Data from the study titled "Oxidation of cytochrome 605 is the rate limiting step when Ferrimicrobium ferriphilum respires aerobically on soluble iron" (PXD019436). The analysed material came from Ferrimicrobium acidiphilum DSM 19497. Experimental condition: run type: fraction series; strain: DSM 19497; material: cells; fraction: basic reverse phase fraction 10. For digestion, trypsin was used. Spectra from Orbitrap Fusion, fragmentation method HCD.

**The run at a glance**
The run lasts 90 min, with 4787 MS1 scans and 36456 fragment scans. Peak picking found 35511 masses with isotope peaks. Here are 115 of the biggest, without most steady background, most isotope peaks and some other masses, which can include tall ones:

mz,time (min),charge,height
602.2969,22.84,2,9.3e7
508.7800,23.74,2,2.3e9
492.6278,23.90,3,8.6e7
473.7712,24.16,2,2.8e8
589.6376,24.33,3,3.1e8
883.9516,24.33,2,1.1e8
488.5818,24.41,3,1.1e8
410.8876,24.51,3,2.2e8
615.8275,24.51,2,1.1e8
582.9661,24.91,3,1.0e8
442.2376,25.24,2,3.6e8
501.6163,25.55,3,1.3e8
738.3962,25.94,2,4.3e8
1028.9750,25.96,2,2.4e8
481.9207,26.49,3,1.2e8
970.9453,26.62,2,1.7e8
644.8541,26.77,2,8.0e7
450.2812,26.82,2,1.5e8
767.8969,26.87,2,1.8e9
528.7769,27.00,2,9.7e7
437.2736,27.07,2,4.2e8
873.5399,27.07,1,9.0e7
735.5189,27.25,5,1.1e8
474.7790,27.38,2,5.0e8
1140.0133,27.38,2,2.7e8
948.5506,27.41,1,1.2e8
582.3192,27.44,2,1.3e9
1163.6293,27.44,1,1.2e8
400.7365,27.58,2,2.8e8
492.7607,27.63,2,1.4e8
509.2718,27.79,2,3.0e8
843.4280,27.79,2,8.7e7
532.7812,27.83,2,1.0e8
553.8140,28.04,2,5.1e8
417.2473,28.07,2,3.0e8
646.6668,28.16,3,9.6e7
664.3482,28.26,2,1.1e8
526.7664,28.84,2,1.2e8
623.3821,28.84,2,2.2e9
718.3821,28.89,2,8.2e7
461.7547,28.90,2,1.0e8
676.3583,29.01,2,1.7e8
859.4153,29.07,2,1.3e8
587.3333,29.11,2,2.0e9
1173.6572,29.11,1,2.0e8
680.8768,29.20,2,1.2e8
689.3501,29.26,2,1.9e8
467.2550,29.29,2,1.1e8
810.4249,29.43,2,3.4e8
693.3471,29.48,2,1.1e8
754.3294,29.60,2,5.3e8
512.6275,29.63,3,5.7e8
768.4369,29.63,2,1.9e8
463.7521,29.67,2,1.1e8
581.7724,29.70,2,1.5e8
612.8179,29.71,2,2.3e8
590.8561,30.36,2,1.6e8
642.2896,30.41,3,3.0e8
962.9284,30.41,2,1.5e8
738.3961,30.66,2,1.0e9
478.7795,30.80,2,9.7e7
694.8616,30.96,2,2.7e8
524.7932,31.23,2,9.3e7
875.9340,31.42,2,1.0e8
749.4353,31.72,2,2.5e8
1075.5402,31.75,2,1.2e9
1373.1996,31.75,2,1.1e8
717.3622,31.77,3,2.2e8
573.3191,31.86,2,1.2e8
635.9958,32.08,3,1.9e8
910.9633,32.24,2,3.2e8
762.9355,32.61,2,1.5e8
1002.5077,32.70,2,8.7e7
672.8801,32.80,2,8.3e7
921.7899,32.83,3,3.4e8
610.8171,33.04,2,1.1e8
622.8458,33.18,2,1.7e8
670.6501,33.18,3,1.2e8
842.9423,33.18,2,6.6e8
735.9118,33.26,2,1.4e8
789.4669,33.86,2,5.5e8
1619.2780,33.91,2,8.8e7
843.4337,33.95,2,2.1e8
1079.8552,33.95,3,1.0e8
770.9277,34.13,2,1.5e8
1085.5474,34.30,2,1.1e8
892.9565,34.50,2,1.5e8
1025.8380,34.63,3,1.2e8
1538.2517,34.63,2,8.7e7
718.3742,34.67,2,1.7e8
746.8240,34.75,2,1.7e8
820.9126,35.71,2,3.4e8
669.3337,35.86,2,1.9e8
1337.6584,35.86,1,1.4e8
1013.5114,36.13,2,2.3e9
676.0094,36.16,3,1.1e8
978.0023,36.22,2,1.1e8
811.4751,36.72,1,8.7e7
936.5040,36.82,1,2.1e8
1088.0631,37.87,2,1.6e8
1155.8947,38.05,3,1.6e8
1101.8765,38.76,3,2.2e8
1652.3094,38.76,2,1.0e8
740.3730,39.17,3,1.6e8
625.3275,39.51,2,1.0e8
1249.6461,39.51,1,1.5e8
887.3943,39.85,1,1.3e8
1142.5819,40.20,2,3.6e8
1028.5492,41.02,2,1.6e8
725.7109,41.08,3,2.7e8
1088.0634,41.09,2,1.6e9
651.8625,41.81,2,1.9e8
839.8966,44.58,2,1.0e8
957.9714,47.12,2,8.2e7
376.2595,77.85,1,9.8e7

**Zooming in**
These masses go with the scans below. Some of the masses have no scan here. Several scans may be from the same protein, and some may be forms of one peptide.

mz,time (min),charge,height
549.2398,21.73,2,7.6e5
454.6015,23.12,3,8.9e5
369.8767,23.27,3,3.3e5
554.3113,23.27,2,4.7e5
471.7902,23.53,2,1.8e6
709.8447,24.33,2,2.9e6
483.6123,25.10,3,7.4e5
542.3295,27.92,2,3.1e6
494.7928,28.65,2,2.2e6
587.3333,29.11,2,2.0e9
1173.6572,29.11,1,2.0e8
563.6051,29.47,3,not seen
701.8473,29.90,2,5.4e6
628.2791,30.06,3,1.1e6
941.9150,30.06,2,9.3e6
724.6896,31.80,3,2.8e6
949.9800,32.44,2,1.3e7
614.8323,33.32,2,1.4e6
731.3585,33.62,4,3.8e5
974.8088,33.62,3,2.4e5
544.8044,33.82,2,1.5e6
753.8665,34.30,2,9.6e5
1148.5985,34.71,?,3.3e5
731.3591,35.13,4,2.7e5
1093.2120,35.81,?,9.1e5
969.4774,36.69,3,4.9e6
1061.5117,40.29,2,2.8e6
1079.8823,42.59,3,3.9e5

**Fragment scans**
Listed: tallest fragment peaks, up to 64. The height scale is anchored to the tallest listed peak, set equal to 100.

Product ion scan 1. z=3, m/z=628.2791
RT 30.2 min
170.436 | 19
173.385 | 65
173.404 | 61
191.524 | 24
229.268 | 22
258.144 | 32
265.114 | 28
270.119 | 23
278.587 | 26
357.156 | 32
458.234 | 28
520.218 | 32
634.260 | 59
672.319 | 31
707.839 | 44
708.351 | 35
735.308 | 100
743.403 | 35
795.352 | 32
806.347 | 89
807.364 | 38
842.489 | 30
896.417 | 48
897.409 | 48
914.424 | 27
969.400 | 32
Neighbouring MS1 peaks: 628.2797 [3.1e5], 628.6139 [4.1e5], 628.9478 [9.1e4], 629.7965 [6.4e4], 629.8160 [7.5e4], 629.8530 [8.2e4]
Hits:
- SGLQYTYTYATNYSHN: 99%
Fragment matches: 258.144 b3, 270.119 y2, 357.156 y3, 520.218 y4, 634.260 y5, 735.308 y6, 795.352 b7-H2O, 806.347 y7, 896.417 b8-H2O, 897.409 b8-NH3, 914.424 b8, 969.400 y8

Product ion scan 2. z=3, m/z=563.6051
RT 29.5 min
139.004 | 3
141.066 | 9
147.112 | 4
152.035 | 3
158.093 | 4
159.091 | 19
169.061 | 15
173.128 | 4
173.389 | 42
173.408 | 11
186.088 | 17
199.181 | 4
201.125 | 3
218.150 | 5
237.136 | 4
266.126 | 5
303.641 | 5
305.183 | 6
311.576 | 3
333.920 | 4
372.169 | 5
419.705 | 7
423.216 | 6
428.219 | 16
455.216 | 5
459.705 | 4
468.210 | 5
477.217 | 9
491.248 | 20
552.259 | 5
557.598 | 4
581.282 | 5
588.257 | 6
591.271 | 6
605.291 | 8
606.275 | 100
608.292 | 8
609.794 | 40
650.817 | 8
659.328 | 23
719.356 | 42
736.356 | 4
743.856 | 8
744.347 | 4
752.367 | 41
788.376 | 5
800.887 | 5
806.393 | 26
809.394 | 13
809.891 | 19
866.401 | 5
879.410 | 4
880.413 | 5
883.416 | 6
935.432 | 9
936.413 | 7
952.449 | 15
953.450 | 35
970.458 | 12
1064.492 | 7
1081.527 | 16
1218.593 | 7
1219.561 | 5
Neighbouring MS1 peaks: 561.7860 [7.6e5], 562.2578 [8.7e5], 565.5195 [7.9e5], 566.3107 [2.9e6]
Hits:
- ANWVHQFSIN[+0.9840]GESAK: 99%
Fragment matches: 147.112 y1, 158.093 a2, 159.091 immonium W, 169.061 b2-NH3, 186.088 b2, 201.125 y2-NH3, 218.150 y2, 237.136 int(VH), 266.126 int(HQ), 303.641 y6^2+, 305.183 y3, 372.169 b3, 423.216 int(WVH), 477.217 b8-NH3^2+, 491.248 y5, 557.598 parent-H2O^3+, 588.257 y6-H2O, 591.271 b5-NH3, 606.275 y6, 608.292 b5, 609.794 y11^2+, 650.817 y12-NH3^2+, 659.328 y12^2+, 719.356 y7, 736.356 b6, 743.856 y13-NH3^2+, 752.367 y13^2+, 788.376 y8-H2O, 806.393 y8, 809.394 y14^2+, 809.891 y14^2+ isotope, 866.401 b7-NH3, 883.416 b7, 952.449 b8-H2O, 953.450 y9, 970.458 b8, 1064.492 y10-NH3, 1081.527 y10, 1218.593 y11

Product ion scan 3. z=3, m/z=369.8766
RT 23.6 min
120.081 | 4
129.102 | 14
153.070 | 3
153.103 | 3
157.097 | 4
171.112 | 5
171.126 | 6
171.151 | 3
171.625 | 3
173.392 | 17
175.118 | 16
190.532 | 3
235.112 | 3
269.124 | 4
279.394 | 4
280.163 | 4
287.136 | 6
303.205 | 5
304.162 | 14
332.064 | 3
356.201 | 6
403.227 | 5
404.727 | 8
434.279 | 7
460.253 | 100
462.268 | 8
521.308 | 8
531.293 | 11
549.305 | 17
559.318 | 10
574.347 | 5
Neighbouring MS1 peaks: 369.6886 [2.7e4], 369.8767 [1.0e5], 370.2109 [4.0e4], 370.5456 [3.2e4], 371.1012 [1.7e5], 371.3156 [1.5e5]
Hits:
- KVSFSVGVER: 99%
Fragment matches: 120.081 immonium F, 129.102 int(VG-CO), 157.097 int(VG), 175.118 y1, 280.163 y5^2+, 287.136 y2-NH3, 304.162 y2, 403.227 y3, 460.253 y4, 462.268 b4, 521.308 a5, 531.293 b5-H2O, 549.305 b5, 559.318 y5

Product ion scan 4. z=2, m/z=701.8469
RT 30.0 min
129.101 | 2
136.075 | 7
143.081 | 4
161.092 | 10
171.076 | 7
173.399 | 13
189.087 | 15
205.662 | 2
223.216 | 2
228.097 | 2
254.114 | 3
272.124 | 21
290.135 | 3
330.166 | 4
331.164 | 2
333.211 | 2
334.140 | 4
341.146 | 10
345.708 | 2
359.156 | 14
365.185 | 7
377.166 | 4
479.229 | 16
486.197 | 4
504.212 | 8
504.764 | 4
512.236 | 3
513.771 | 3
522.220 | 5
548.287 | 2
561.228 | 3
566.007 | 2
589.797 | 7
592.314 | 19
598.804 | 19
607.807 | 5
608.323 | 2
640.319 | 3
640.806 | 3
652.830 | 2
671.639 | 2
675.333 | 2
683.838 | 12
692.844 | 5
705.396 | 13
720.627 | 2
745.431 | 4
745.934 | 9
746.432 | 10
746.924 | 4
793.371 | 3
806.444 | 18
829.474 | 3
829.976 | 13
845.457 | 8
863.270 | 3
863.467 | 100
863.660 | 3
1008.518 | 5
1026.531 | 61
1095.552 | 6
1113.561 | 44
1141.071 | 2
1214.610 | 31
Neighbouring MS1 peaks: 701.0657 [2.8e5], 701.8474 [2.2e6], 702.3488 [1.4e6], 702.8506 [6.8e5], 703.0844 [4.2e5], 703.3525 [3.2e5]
Hits:
- STTSYGTIINSMK: 99%
Fragment matches: 129.101 y1-H2O, 136.075 immonium Y, 161.092 a2, 171.076 b2-H2O, 189.087 b2, 272.124 b3-H2O, 290.135 b3, 359.156 b4-H2O, 365.185 y3, 377.166 b4, 479.229 y4, 504.764 y9-H2O^2+, 513.771 y9^2+, 522.220 b5-H2O, 592.314 y5, 598.804 y11-H2O^2+, 607.807 y11^2+, 692.844 parent-H2O^2+, 705.396 y6, 793.371 b8-H2O, 806.444 y7, 845.457 y8-H2O, 863.467 y8, 1008.518 y9-H2O, 1026.531 y9, 1095.552 y10-H2O, 1113.561 y10, 1214.610 y11

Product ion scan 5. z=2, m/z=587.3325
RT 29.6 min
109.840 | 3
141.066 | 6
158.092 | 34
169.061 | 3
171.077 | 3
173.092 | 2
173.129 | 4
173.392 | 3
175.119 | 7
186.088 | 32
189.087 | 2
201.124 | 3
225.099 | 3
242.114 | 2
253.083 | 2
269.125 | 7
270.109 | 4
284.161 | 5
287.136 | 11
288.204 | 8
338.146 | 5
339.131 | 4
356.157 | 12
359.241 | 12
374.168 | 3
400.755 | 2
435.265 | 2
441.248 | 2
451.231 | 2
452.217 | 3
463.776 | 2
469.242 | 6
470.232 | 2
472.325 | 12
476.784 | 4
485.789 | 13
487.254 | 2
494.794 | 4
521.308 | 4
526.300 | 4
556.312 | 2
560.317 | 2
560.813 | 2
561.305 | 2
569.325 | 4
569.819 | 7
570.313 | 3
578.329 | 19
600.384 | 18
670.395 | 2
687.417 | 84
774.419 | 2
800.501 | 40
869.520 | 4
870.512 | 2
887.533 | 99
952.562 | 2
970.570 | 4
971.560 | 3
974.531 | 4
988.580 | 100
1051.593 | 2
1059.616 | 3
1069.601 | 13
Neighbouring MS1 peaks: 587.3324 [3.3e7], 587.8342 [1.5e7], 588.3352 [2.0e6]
Hits:
- NATSLSQLALR: 99%
Fragment matches: 158.092 a2, 169.061 b2-NH3, 171.077 int(TS-H2O), 173.092 int(AT), 173.129 int(SL-CO), 175.119 y1, 186.088 b2, 189.087 int(TS), 201.124 int(SL), 269.125 b3-H2O, 270.109 b3-NH3, 287.136 b3, 288.204 y2, 356.157 b4-H2O, 359.241 y3, 374.168 b4, 400.755 y7^2+, 435.265 y8-H2O^2+, 469.242 b5-H2O, 472.325 y4, 485.789 y9-H2O^2+, 487.254 b5, 494.794 y9^2+, 521.308 y10-H2O^2+, 578.329 parent-H2O^2+, 600.384 y5, 670.395 y6-NH3, 687.417 y6, 800.501 y7, 869.520 y8-H2O, 870.512 y8-NH3, 887.533 y8, 970.570 y9-H2O, 971.560 y9-NH3, 988.580 y9, 1059.616 y10

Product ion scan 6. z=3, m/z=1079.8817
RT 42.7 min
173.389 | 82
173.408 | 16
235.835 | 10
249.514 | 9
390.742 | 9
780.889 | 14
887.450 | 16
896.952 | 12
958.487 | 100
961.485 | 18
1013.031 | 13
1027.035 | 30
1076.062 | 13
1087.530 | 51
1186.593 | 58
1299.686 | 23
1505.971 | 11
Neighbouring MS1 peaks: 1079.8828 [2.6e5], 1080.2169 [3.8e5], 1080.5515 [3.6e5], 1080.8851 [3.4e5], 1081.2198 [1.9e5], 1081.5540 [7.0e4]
Hits:
- LQGGEPHIPTIIFEDGSFLVEPSDQELAAK: 60%
Fragment matches: 887.450 b17-H2O^2+, 958.487 y9, 1076.062 b20^2+, 1087.530 y10, 1186.593 y11, 1299.686 y12

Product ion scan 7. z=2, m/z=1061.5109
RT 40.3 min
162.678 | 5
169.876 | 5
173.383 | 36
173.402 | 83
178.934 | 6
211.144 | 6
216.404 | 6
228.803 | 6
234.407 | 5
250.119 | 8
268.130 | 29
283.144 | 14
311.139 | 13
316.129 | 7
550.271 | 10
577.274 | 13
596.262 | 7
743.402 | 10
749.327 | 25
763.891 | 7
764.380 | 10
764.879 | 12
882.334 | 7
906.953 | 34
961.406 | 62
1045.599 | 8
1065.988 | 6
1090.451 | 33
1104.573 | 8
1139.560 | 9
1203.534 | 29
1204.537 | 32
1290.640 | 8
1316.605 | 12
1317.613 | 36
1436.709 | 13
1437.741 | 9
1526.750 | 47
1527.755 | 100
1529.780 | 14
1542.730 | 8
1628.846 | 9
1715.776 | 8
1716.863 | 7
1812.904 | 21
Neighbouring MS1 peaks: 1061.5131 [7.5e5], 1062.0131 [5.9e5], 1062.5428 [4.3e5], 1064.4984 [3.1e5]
Hits:
- YFPSTPILLEPDGDLEC[+57.0215]R: 90%
Fragment matches: 211.144 int(PI), 283.144 a2, 311.139 b2, 577.274 y4, 596.262 b5, 749.327 y6, 763.891 y13^2+, 961.406 y8, 1090.451 y9, 1203.534 y10, 1204.537 y10 isotope, 1316.605 y11, 1526.750 y13, 1527.755 b14-H2O

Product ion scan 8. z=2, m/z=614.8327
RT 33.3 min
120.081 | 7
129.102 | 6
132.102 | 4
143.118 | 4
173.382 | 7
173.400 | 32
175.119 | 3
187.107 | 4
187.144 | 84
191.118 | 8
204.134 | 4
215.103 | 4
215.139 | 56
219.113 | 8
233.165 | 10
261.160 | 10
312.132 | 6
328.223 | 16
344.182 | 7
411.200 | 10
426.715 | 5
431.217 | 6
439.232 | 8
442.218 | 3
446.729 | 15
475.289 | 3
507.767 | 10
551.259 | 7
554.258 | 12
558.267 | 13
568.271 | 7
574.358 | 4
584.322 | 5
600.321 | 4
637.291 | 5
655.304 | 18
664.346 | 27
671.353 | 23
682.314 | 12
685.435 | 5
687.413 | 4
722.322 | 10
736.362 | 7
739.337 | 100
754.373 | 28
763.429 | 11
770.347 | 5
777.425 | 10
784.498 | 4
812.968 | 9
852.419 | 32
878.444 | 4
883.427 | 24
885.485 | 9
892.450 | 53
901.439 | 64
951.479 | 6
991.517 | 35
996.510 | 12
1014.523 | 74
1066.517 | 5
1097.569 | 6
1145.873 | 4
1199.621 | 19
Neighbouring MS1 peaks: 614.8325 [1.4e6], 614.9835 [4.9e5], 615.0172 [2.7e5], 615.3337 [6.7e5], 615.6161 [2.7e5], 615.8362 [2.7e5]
Hits:
- TIIFVSHSPDL: 99%
Fragment matches: 120.081 immonium F, 132.102 y1, 187.107 int(VS), 187.144 a2, 215.139 b2, 233.165 int(IF-CO), 261.160 int(IF), 312.132 int(SHS), 328.223 b3, 344.182 y3, 411.200 int(VSHS), 431.217 y4, 442.218 y8-H2O^2+, 475.289 b4, 507.767 y9^2+, 568.271 y5, 574.358 b5, 637.291 y6-H2O, 655.304 y6, 736.362 y7-H2O, 754.373 y7, 883.427 y8-H2O, 885.485 b8, 901.439 y8, 996.510 y9-H2O, 1014.523 y9, 1097.569 b10

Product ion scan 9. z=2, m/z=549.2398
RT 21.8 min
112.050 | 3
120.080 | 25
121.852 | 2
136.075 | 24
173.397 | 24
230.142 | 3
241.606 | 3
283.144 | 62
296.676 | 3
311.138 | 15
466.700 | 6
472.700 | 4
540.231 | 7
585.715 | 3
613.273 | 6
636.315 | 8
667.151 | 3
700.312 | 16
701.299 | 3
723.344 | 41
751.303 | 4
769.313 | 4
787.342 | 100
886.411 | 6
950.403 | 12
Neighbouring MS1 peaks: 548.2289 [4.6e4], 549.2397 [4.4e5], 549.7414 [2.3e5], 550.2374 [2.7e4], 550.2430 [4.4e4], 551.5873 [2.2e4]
Hits:
- FYSSGM[+15.9949]YAR: 99%
Fragment matches: 120.080 immonium F, 136.075 immonium Y, 283.144 a2, 311.138 b2, 466.700 y8-H2O^2+, 540.231 parent-H2O^2+, 613.273 y5, 700.312 y6, 723.344 y7-CH4SO, 787.342 y7, 886.411 y8-CH4SO, 950.403 y8

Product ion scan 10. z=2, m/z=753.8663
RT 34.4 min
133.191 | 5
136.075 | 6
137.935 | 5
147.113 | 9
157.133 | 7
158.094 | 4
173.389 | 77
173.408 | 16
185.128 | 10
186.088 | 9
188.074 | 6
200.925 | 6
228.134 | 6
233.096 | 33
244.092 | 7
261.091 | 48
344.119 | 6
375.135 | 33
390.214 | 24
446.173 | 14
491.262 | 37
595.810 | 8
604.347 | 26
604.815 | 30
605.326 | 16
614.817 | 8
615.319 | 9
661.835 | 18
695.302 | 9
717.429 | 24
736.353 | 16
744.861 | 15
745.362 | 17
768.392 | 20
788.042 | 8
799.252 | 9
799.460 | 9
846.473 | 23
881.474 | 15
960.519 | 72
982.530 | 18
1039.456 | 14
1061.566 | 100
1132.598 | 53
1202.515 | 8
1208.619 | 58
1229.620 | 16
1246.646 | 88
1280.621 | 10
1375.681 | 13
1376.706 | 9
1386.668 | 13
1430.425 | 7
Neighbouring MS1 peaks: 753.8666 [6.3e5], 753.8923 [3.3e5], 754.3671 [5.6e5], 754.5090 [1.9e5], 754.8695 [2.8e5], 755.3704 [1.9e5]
Hits:
- MENATNELLTGWK: 99%
Fragment matches: 147.113 y1, 158.094 int(NA-CO), 186.088 int(NA), 233.096 a2, 244.092 int(EN), 261.091 b2, 375.135 b3, 390.214 y3, 446.173 b4, 491.262 y4, 604.347 y5, 614.817 y11-H2O^2+, 615.319 y11-NH3^2+, 717.429 y6, 744.861 parent-H2O^2+, 745.362 parent-NH3^2+, 846.473 y7, 960.519 y8, 1061.566 y9, 1132.598 y10, 1229.620 y11-NH3, 1246.646 y11, 1375.681 y12

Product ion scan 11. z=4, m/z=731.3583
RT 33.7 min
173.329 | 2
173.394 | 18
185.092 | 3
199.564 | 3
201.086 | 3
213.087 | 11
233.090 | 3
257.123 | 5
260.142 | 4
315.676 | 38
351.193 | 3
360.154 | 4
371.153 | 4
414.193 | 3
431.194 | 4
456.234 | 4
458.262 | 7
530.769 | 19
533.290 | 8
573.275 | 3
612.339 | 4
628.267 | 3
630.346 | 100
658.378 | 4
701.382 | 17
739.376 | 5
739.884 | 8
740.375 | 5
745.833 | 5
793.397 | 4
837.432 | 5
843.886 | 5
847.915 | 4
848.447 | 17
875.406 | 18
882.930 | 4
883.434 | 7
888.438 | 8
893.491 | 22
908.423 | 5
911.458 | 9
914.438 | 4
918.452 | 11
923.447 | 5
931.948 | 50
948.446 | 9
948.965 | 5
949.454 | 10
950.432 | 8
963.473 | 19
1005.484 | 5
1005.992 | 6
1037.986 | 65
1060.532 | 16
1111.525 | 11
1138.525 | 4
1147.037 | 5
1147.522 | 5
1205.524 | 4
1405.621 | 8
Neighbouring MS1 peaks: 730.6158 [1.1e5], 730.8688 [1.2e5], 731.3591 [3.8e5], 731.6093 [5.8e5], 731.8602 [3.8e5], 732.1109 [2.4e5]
Hits:
- MKPTDM[+15.9949]LDQESLKTDIPDFAPGDTLK: 90%
Fragment matches: 185.092 int(PD-CO), 213.087 int(PD), 260.142 b2, 315.676 y6^2+, 351.193 y7^2+, 360.154 int(PDF), 371.153 int(PGDT), 431.194 int(PDFA), 458.262 y4-H2O, 530.769 y10^2+, 533.290 y5, 573.275 b5, 612.339 y6-H2O, 630.346 y6, 701.382 y7, 848.447 y8, 875.406 b15^2+, 888.438 y24^3+, 931.948 b16^2+, 963.473 y9, 1037.986 b18^2+, 1060.532 y10, 1111.525 b19^2+, 1138.525 b20-NH3^2+, 1147.037 b20^2+, 1205.524 b10, 1405.621 b12

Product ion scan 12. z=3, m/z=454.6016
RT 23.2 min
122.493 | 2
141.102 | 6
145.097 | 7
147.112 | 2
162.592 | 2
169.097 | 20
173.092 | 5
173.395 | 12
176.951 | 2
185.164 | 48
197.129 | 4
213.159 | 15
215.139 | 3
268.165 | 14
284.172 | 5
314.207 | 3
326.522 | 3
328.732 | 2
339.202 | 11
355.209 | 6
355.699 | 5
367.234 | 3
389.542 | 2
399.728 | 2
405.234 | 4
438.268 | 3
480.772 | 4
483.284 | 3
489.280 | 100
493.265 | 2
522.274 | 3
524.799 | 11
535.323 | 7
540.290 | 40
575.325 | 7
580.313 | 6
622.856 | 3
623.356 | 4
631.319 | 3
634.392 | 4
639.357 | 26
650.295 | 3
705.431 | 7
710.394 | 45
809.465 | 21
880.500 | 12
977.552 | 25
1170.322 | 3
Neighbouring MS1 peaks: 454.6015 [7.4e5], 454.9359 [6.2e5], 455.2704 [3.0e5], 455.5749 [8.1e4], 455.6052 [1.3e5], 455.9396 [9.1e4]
Hits:
- VLTAPAVAVGQAHK: 99%
Fragment matches: 141.102 int(AP-CO), 145.097 int(TA-CO), 147.112 y1, 169.097 int(AP), 173.092 int(TA), 185.164 a2, 197.129 int(LT-H2O), 213.159 b2, 215.139 int(LT), 268.165 int(PAV), 284.172 y2, 314.207 b3, 339.202 int(APAV), 355.209 y3, 355.699 y7^2+, 367.234 b4-H2O, 405.234 y8^2+, 438.268 int(PAVAV), 489.280 y10^2+, 524.799 y11^2+, 535.323 b6-H2O, 540.290 y5, 575.325 y12^2+, 622.856 y13-H2O^2+, 623.356 y13-NH3^2+, 634.392 b7-H2O, 639.357 y6, 705.431 b8-H2O, 710.394 y7, 809.465 y8, 880.500 y9, 977.552 y10

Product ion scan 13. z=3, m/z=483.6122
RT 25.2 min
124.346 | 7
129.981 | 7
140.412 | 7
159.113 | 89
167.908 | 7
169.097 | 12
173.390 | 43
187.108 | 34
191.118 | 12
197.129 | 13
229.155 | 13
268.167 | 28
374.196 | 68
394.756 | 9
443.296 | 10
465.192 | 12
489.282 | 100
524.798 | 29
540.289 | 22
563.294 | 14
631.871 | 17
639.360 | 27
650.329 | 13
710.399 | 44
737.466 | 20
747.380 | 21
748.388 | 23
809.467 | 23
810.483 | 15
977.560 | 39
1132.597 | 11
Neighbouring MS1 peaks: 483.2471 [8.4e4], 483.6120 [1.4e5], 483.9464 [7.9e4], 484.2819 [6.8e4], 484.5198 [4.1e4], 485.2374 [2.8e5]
Against scan 12, the neutral mass is about 87.03 Da heavier. Recurring here: that scan's y5, y6, y7, y8, y10, y10^2+ and y11^2+.
Hits:
- SVLTAPAVAVGQAHK: 99%
Fragment matches: 159.113 a2, 169.097 b2-H2O, 187.108 b2, 268.167 int(PAV), 489.282 y10^2+, 524.798 y11^2+, 540.289 y5, 631.871 y13^2+, 639.360 y6, 710.399 y7, 809.467 y8, 810.483 b9, 977.560 y10, 1132.597 y12-NH3

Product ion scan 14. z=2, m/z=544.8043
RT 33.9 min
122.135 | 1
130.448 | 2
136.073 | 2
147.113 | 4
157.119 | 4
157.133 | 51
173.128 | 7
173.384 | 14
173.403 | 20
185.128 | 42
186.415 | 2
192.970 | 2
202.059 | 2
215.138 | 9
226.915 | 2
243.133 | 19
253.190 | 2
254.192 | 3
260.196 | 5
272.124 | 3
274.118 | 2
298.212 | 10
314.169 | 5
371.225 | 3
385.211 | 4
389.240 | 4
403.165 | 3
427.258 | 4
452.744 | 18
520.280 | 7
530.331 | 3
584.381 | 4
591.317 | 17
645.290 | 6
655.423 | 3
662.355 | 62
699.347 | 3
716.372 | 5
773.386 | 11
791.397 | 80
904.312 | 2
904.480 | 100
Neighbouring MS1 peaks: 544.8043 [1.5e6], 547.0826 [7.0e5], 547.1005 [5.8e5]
Hits:
- ALLEAAMELK: 99%
Fragment matches: 147.113 y1, 157.133 a2, 185.128 b2, 215.138 int(LE-CO), 243.133 int(LE), 260.196 y2, 272.124 int(EAA), 298.212 b3, 314.169 int(LEA), 371.225 y3-H2O, 385.211 int(LEAA), 389.240 y3, 403.165 int(EAAM), 427.258 b4, 452.744 y8^2+, 520.280 y4, 591.317 y5, 662.355 y6, 773.386 y7-H2O, 791.397 y7, 904.480 y8

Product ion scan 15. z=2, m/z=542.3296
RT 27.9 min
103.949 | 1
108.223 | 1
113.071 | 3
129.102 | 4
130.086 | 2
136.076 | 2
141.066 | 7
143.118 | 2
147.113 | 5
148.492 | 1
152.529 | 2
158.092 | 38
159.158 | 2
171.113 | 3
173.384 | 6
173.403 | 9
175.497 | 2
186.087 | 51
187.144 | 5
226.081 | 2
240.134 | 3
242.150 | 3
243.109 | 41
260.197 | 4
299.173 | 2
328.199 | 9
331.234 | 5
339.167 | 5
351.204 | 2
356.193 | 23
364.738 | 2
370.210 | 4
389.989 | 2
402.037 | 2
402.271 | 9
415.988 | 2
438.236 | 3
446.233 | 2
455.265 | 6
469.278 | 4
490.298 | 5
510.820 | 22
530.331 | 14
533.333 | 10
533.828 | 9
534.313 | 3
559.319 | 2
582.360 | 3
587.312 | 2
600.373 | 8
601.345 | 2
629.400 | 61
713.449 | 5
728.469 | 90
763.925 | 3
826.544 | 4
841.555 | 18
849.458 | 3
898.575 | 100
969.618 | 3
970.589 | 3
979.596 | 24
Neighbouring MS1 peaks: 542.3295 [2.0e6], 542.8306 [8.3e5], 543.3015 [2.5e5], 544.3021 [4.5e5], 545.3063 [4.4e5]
Hits:
- NAGLVVQAALK: 99%
Fragment matches: 129.102 y1-H2O, 130.086 y1-NH3, 143.118 int(GL-CO), 147.113 y1, 158.092 a2, 171.113 int(GL), 186.087 b2, 226.081 b3-NH3, 242.150 int(AGL), 243.109 b3, 260.197 y2, 299.173 int(VQA), 328.199 a4, 331.234 y3, 339.167 b4-NH3, 356.193 b4, 364.738 y7^2+, 370.210 int(VQAA), 402.271 y4, 438.236 b5-NH3, 455.265 b5, 530.331 y5, 533.333 parent-H2O^2+, 629.400 y6, 728.469 y7, 841.555 y8, 898.575 y9, 969.618 y10

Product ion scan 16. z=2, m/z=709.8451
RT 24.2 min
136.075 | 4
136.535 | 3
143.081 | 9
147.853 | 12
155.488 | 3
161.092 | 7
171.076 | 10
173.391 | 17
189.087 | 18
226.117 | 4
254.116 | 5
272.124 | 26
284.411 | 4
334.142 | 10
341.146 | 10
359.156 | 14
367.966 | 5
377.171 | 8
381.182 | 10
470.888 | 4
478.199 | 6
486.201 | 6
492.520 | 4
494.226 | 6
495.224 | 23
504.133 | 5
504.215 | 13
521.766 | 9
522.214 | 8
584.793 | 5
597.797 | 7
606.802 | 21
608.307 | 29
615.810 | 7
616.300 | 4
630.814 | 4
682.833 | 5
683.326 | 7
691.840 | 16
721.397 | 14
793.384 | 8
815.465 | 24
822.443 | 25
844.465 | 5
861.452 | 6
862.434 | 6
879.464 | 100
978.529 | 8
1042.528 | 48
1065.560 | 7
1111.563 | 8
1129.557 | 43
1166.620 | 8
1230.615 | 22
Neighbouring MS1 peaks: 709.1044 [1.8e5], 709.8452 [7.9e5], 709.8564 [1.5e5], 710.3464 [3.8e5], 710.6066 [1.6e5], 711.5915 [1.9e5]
Compared with scan 4, the neutral mass is about 16.00 Da heavier. Recurring here: that scan's b2 and b4. Moved by the same mass: that scan's y3 to 381.182, y4 to 495.224, y5 to 608.307, y6 to 721.397, y7 to 822.443.
Hits:
- STTSYGTIINSM[+15.9949]K: 99%
Fragment matches: 136.075 immonium Y, 161.092 a2, 171.076 b2-H2O, 189.087 b2, 272.124 b3-H2O, 359.156 b4-H2O, 377.171 b4, 381.182 y3, 478.199 y4-NH3, 495.224 y4, 521.766 y9^2+, 522.214 b5-H2O, 606.802 y11-H2O^2+, 608.307 y5, 615.810 y11^2+, 721.397 y6, 793.384 b8-H2O, 815.465 y8-CH4SO, 822.443 y7, 861.452 y8-H2O, 862.434 y8-NH3, 879.464 y8, 978.529 y9-CH4SO, 1042.528 y9, 1065.560 y10-CH4SO, 1111.563 y10-H2O, 1129.557 y10, 1230.615 y11

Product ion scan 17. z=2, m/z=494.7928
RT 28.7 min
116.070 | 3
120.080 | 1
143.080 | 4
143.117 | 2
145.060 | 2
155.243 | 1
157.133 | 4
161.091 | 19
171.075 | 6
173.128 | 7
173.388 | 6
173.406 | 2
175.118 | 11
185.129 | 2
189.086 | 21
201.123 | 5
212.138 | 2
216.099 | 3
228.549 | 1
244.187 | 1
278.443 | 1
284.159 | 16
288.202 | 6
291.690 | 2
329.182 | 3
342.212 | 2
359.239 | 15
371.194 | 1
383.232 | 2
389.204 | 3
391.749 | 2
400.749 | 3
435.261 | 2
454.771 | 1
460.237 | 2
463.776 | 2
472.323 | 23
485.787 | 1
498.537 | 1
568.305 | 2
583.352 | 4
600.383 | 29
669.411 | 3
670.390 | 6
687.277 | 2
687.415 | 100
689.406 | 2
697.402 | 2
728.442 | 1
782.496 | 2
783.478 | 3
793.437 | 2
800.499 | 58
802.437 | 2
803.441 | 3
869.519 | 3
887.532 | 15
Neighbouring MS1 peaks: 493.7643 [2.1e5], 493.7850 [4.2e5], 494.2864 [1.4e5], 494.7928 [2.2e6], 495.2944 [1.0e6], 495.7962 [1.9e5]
Compared with scan 5, the neutral mass is about 185.08 Da lighter. Recurring here: that scan's y2, y3, y4, y5, y6, y7, y7^2+ and y8. Shifted by that mass: scan 5's b4 to 189.086 (b2 here).
Hits:
- TSLSQLALR: 99%
Fragment matches: 157.133 int(LA-CO), 161.091 a2, 171.075 b2-H2O, 173.128 int(SL-CO), 175.118 y1, 185.129 int(LA), 189.086 b2, 201.123 int(SL), 216.099 int(SQ), 284.159 b3-H2O, 288.202 y2, 329.182 int(LSQ), 342.212 y3-NH3, 359.239 y3, 371.194 b4-H2O, 389.204 b4, 391.749 y7-H2O^2+, 400.749 y7^2+, 435.261 y8-H2O^2+, 472.323 y4, 485.787 parent-H2O^2+, 583.352 y5-NH3, 600.383 y5, 669.411 y6-H2O, 670.390 y6-NH3, 687.415 y6, 782.496 y7-H2O, 783.478 y7-NH3, 800.499 y7, 869.519 y8-H2O, 887.532 y8

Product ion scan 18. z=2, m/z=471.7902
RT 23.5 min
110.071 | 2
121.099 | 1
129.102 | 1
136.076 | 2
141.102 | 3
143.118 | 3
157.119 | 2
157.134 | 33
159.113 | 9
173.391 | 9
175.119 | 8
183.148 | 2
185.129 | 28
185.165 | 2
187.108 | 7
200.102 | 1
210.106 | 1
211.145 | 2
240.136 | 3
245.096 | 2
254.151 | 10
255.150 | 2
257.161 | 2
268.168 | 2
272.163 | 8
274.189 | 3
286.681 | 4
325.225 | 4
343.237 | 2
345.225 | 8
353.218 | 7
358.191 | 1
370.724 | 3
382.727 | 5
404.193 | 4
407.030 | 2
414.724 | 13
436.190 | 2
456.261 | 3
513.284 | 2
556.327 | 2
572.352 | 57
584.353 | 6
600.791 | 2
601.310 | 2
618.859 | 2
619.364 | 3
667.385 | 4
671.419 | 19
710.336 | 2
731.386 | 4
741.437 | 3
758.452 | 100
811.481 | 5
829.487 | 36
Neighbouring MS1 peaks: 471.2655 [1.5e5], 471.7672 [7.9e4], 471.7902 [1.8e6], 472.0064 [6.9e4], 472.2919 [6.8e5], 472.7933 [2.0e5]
Hits:
- LASVVQAVR: 99%
Fragment matches: 157.134 a2, 159.113 int(SV-CO), 175.119 y1, 185.129 b2, 187.108 int(SV), 200.102 int(QA), 254.151 b3-H2O, 257.161 y2-NH3, 272.163 b3, 274.189 y2, 286.681 y5^2+, 345.225 y3, 353.218 b4-H2O, 370.724 y7-H2O^2+, 456.261 y4-NH3, 572.352 y5, 671.419 y6, 741.437 y7-NH3, 758.452 y7, 811.481 y8-H2O, 829.487 y8

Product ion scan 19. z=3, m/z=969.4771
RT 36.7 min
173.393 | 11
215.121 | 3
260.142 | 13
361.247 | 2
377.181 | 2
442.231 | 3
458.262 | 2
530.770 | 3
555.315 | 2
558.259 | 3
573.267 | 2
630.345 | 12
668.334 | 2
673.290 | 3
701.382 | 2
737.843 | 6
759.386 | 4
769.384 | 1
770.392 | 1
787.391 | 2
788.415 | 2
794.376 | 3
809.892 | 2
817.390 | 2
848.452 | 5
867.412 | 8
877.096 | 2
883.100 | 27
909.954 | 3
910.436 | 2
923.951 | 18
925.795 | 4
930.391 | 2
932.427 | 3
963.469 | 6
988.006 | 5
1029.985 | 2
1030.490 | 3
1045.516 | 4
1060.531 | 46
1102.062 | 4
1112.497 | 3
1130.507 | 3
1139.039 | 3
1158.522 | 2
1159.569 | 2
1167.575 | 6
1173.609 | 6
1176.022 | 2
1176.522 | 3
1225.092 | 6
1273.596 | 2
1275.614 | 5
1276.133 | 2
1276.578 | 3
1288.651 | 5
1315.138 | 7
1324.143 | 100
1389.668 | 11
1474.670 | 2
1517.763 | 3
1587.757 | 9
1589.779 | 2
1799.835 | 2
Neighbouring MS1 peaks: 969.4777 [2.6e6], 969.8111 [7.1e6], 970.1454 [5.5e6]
Relative to scan 11, the neutral mass is about 15.99 Da lighter. The peaks in common include that scan's b2, b5, y6, y7, y8, y9, y10 and y10^2+. Moved by the same mass, divided by the ion's charge: scan 11's b15^2+ to 867.412, b16^2+ to 923.951, b18^2+ to 1029.985, b20^2+ to 1139.039, y24^3+ to 883.100.
Hits:
- MKPTDMLDQESLKTDIPDFAPGDTLK: 99%
Fragment matches: 260.142 b2, 361.247 y3, 442.231 int(KPTD), 458.262 y4-H2O, 530.770 y10^2+, 558.259 int(PTDML), 573.267 b5, 630.345 y6, 673.290 int(PTDMLD), 701.382 y7, 759.386 y14^2+, 809.892 b14^2+, 817.390 b7, 848.452 y8, 867.412 b15^2+, 883.100 y24^3+, 923.951 b16^2+, 925.795 y25^3+, 932.427 b8, 963.469 y9, 988.006 y18^2+, 1029.985 b18^2+, 1030.490 b18^2+ isotope, 1045.516 y19^2+, 1060.531 y10, 1102.062 y20^2+, 1130.507 b20-NH3^2+, 1139.039 b20^2+, 1167.575 y21^2+, 1173.609 y11, 1225.092 y22^2+, 1273.596 b23^2+, 1275.614 y23^2+, 1276.578 b11, 1288.651 y12, 1315.138 y24-H2O^2+, 1389.668 y13, 1517.763 b13

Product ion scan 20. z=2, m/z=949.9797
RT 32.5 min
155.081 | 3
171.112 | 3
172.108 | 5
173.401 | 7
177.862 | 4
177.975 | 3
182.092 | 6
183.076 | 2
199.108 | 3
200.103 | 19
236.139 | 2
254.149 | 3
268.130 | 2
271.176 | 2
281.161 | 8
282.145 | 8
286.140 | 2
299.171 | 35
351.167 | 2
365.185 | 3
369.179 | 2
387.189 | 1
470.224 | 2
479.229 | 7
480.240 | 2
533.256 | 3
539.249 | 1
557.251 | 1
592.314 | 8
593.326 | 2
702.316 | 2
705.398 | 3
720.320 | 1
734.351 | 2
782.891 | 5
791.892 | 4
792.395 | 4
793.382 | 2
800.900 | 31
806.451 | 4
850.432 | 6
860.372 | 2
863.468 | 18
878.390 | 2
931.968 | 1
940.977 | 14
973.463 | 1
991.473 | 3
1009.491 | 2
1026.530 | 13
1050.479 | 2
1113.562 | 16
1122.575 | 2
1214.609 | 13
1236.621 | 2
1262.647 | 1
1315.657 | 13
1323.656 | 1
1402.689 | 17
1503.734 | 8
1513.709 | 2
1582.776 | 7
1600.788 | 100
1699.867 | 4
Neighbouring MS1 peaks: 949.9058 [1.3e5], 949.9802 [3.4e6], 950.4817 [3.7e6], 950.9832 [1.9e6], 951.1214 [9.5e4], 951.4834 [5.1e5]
Compared with scan 4, this peptide measures about 496.27 Da heavier. The peaks in common include scan 4's y4, y5, y6, y7, y8, y9, y10 and y11.
Hits:
- QAVPTSTTSYGTIINSMK: 99%
Fragment matches: 171.112 int(AV), 172.108 a2, 182.092 b2-H2O, 183.076 b2-NH3, 199.108 int(PT), 200.103 b2, 268.130 int(PTS-H2O), 271.176 a3, 281.161 b3-H2O, 282.145 b3-NH3, 286.140 int(PTS), 299.171 b3, 365.185 y3, 387.189 int(PTST), 479.229 y4, 592.314 y5, 705.398 y6, 791.892 y15-H2O^2+, 792.395 y15-H2O^2+ isotope, 800.900 y15^2+, 806.451 y7, 850.432 y16^2+, 863.468 y8, 940.977 parent-H2O^2+, 1026.530 y9, 1113.562 y10, 1214.609 y11, 1315.657 y12, 1402.689 y13, 1503.734 y14, 1582.776 y15-H2O, 1600.788 y15, 1699.867 y16

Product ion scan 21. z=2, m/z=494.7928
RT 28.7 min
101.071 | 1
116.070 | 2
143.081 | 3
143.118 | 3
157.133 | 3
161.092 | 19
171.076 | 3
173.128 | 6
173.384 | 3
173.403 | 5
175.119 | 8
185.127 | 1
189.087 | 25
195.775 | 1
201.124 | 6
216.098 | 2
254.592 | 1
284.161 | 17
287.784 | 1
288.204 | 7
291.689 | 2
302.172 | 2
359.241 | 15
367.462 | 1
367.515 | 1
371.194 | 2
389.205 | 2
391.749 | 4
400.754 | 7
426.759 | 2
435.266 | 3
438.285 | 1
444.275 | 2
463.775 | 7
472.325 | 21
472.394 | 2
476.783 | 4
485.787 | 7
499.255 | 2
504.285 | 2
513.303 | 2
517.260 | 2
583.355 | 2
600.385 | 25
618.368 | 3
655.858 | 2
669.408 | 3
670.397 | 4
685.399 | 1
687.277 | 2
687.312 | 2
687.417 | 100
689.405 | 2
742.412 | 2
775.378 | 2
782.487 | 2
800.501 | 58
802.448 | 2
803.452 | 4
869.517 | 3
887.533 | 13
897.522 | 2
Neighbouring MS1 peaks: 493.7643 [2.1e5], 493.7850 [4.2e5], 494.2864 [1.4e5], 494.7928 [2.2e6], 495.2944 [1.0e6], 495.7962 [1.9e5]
Same precursor as scan 17 and at about the same time. The peaks in common include scan 17's y2, y3, y4, y5, y6, y7, y7^2+ and y8.
Hits:
- TSLSQLALR: 99%
Fragment matches: 101.071 immonium Q, 157.133 int(LA-CO), 161.092 a2, 171.076 b2-H2O, 173.128 int(SL-CO), 175.119 y1, 185.127 int(LA), 189.087 b2, 201.124 int(SL), 216.098 int(SQ), 284.161 b3-H2O, 288.204 y2, 302.172 b3, 359.241 y3, 371.194 b4-H2O, 389.205 b4, 391.749 y7-H2O^2+, 400.754 y7^2+, 435.266 y8-H2O^2+, 444.275 y8^2+, 472.325 y4, 485.787 parent-H2O^2+, 499.255 b5-H2O, 517.260 b5, 583.355 y5-NH3, 600.385 y5, 669.408 y6-H2O, 687.417 y6, 782.487 y7-H2O, 800.501 y7, 869.517 y8-H2O, 887.533 y8

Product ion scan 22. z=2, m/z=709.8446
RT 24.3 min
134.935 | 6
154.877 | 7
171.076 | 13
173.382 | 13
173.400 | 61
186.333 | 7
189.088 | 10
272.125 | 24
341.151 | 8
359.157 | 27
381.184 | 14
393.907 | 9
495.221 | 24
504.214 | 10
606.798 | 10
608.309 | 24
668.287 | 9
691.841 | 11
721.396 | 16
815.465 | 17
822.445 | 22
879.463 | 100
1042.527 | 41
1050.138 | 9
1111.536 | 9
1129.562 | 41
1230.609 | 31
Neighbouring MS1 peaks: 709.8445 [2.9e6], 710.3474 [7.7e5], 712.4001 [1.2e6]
The same precursor as scan 16 and at about the same time. The peaks in common include scan 16's y4, y5, y6, y7, y8, y9, y10 and y11.
Hits:
- STTSYGTIINSM[+15.9949]K: 99%
Fragment matches: 171.076 b2-H2O, 189.088 b2, 272.125 b3-H2O, 359.157 b4-H2O, 381.184 y3, 495.221 y4, 606.798 y11-H2O^2+, 608.309 y5, 721.396 y6, 815.465 y8-CH4SO, 822.445 y7, 879.463 y8, 1042.527 y9, 1129.562 y10, 1230.609 y11

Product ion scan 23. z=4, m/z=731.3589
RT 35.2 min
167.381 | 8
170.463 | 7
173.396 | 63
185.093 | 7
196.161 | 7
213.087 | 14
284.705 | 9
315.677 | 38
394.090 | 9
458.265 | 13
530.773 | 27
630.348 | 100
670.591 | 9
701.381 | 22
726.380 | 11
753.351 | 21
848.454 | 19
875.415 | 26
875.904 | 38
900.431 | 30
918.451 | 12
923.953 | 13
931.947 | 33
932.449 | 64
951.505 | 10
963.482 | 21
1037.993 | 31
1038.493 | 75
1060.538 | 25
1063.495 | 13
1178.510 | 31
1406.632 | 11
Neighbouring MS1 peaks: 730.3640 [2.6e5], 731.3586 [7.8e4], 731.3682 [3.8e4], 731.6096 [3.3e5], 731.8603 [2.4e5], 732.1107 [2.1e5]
Hits:
- MKPTDM[+15.9949]LDQESLKTDIPDFAPGDTLK: 30%
- M[+15.9949]KPTDMLDQESLKTDIPDFAPGDTLK: 30%
Localization is not certain.
Fragment matches (best match): 185.093 int(PD-CO), 213.087 int(PD), 315.677 y6^2+, 458.265 y4-H2O, 530.773 y10^2+, 630.348 y6, 701.381 y7, 848.454 y8, 875.415 b15^2+, 931.947 b16^2+, 932.449 b16^2+ isotope, 963.482 y9, 1037.993 b18^2+, 1038.493 b18^2+ isotope, 1060.538 y10

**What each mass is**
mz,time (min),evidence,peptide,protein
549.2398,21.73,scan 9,FYSSGM[+15.9949]YAR,tagH
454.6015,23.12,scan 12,VLTAPAVAVGQAHK,livK
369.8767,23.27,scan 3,KVSFSVGVER,rplS
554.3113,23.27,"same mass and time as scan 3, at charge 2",KVSFSVGVER,rplS
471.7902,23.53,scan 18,LASVVQAVR,Uncharacterized protein (A0A0D8FTN6)
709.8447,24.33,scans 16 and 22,STTSYGTIINSM[+15.9949]K,livK
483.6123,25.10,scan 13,SVLTAPAVAVGQAHK,livK
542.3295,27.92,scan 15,NAGLVVQAALK,livK
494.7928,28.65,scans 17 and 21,TSLSQLALR,livK
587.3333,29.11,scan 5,NATSLSQLALR,livK
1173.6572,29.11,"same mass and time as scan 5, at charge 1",NATSLSQLALR,livK
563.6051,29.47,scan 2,ANWVHQFSIN[+0.9840]GESAK,hyaD2
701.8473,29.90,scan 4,STTSYGTIINSMK,livK
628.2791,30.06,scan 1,SGLQYTYTYATNYSHN,livK
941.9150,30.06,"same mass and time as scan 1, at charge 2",SGLQYTYTYATNYSHN,livK
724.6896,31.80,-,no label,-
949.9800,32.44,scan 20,QAVPTSTTSYGTIINSMK,livK
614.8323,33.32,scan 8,TIIFVSHSPDL,tagH
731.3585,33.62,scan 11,MKPTDM[+15.9949]LDQESLKTDIPDFAPGDTLK,rplS
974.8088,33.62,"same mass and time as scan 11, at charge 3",MKPTDM[+15.9949]LDQESLKTDIPDFAPGDTLK,rplS
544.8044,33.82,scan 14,ALLEAAMELK,ppdK
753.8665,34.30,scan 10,MENATNELLTGWK,Uncharacterized protein (A0A0D8FTN6)
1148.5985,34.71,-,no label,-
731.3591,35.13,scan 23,MKPTDM[+15.9949]LDQESLKTDIPDFAPGDTLK (only a guess),"rplS, if the peptide is right"
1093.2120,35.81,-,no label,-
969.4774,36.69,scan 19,MKPTDMLDQESLKTDIPDFAPGDTLK,rplS
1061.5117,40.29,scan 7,YFPSTPILLEPDGDLEC[+57.0215]R,hyaD2
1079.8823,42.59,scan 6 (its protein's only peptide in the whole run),LQGGEPHIPTIIFEDGSFLVEPSDQELAAK (uncertain),"Putative glutaredoxin.1 (A0A0D8FYL2), if the peptide is right (rests on one peptide)"

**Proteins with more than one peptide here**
- Scans 1, 4, 5, 12, 13, 15, 16, 17, 20, 21 and 22: 8 peptides of Leucine-specific-binding protein (livK, A0A0D8FQH3). These scans cover residues 126-140, 220-237, 289-304 and 338-359 of its 421 residues.
- Scans 2 and 7: 2 peptides of Hyaluronan synthase (hyaD2, A0A0D8FWF3). These scans cover residues 712-729 and 754-768 of its 831 residues.
- Scans 3, 11 and 19: 2 peptides of Large ribosomal subunit protein bL19 (rplS, A0A0D8FVM7). These scans cover residues 1-26 and 62-71 of its 113 residues. Scan 23 may belong here too.
- Scans 8 and 9: 2 peptides of Teichoic acids export ATP-binding protein TagH (tagH, A0A0D8FVE7). These scans cover residues 146-154 and 198-208 of its 409 residues.
- Scans 10 and 18: 2 peptides of Uncharacterized protein (FEAC_17130, A0A0D8FTN6). These scans cover residues 1-13 and 217-225 of its 249 residues.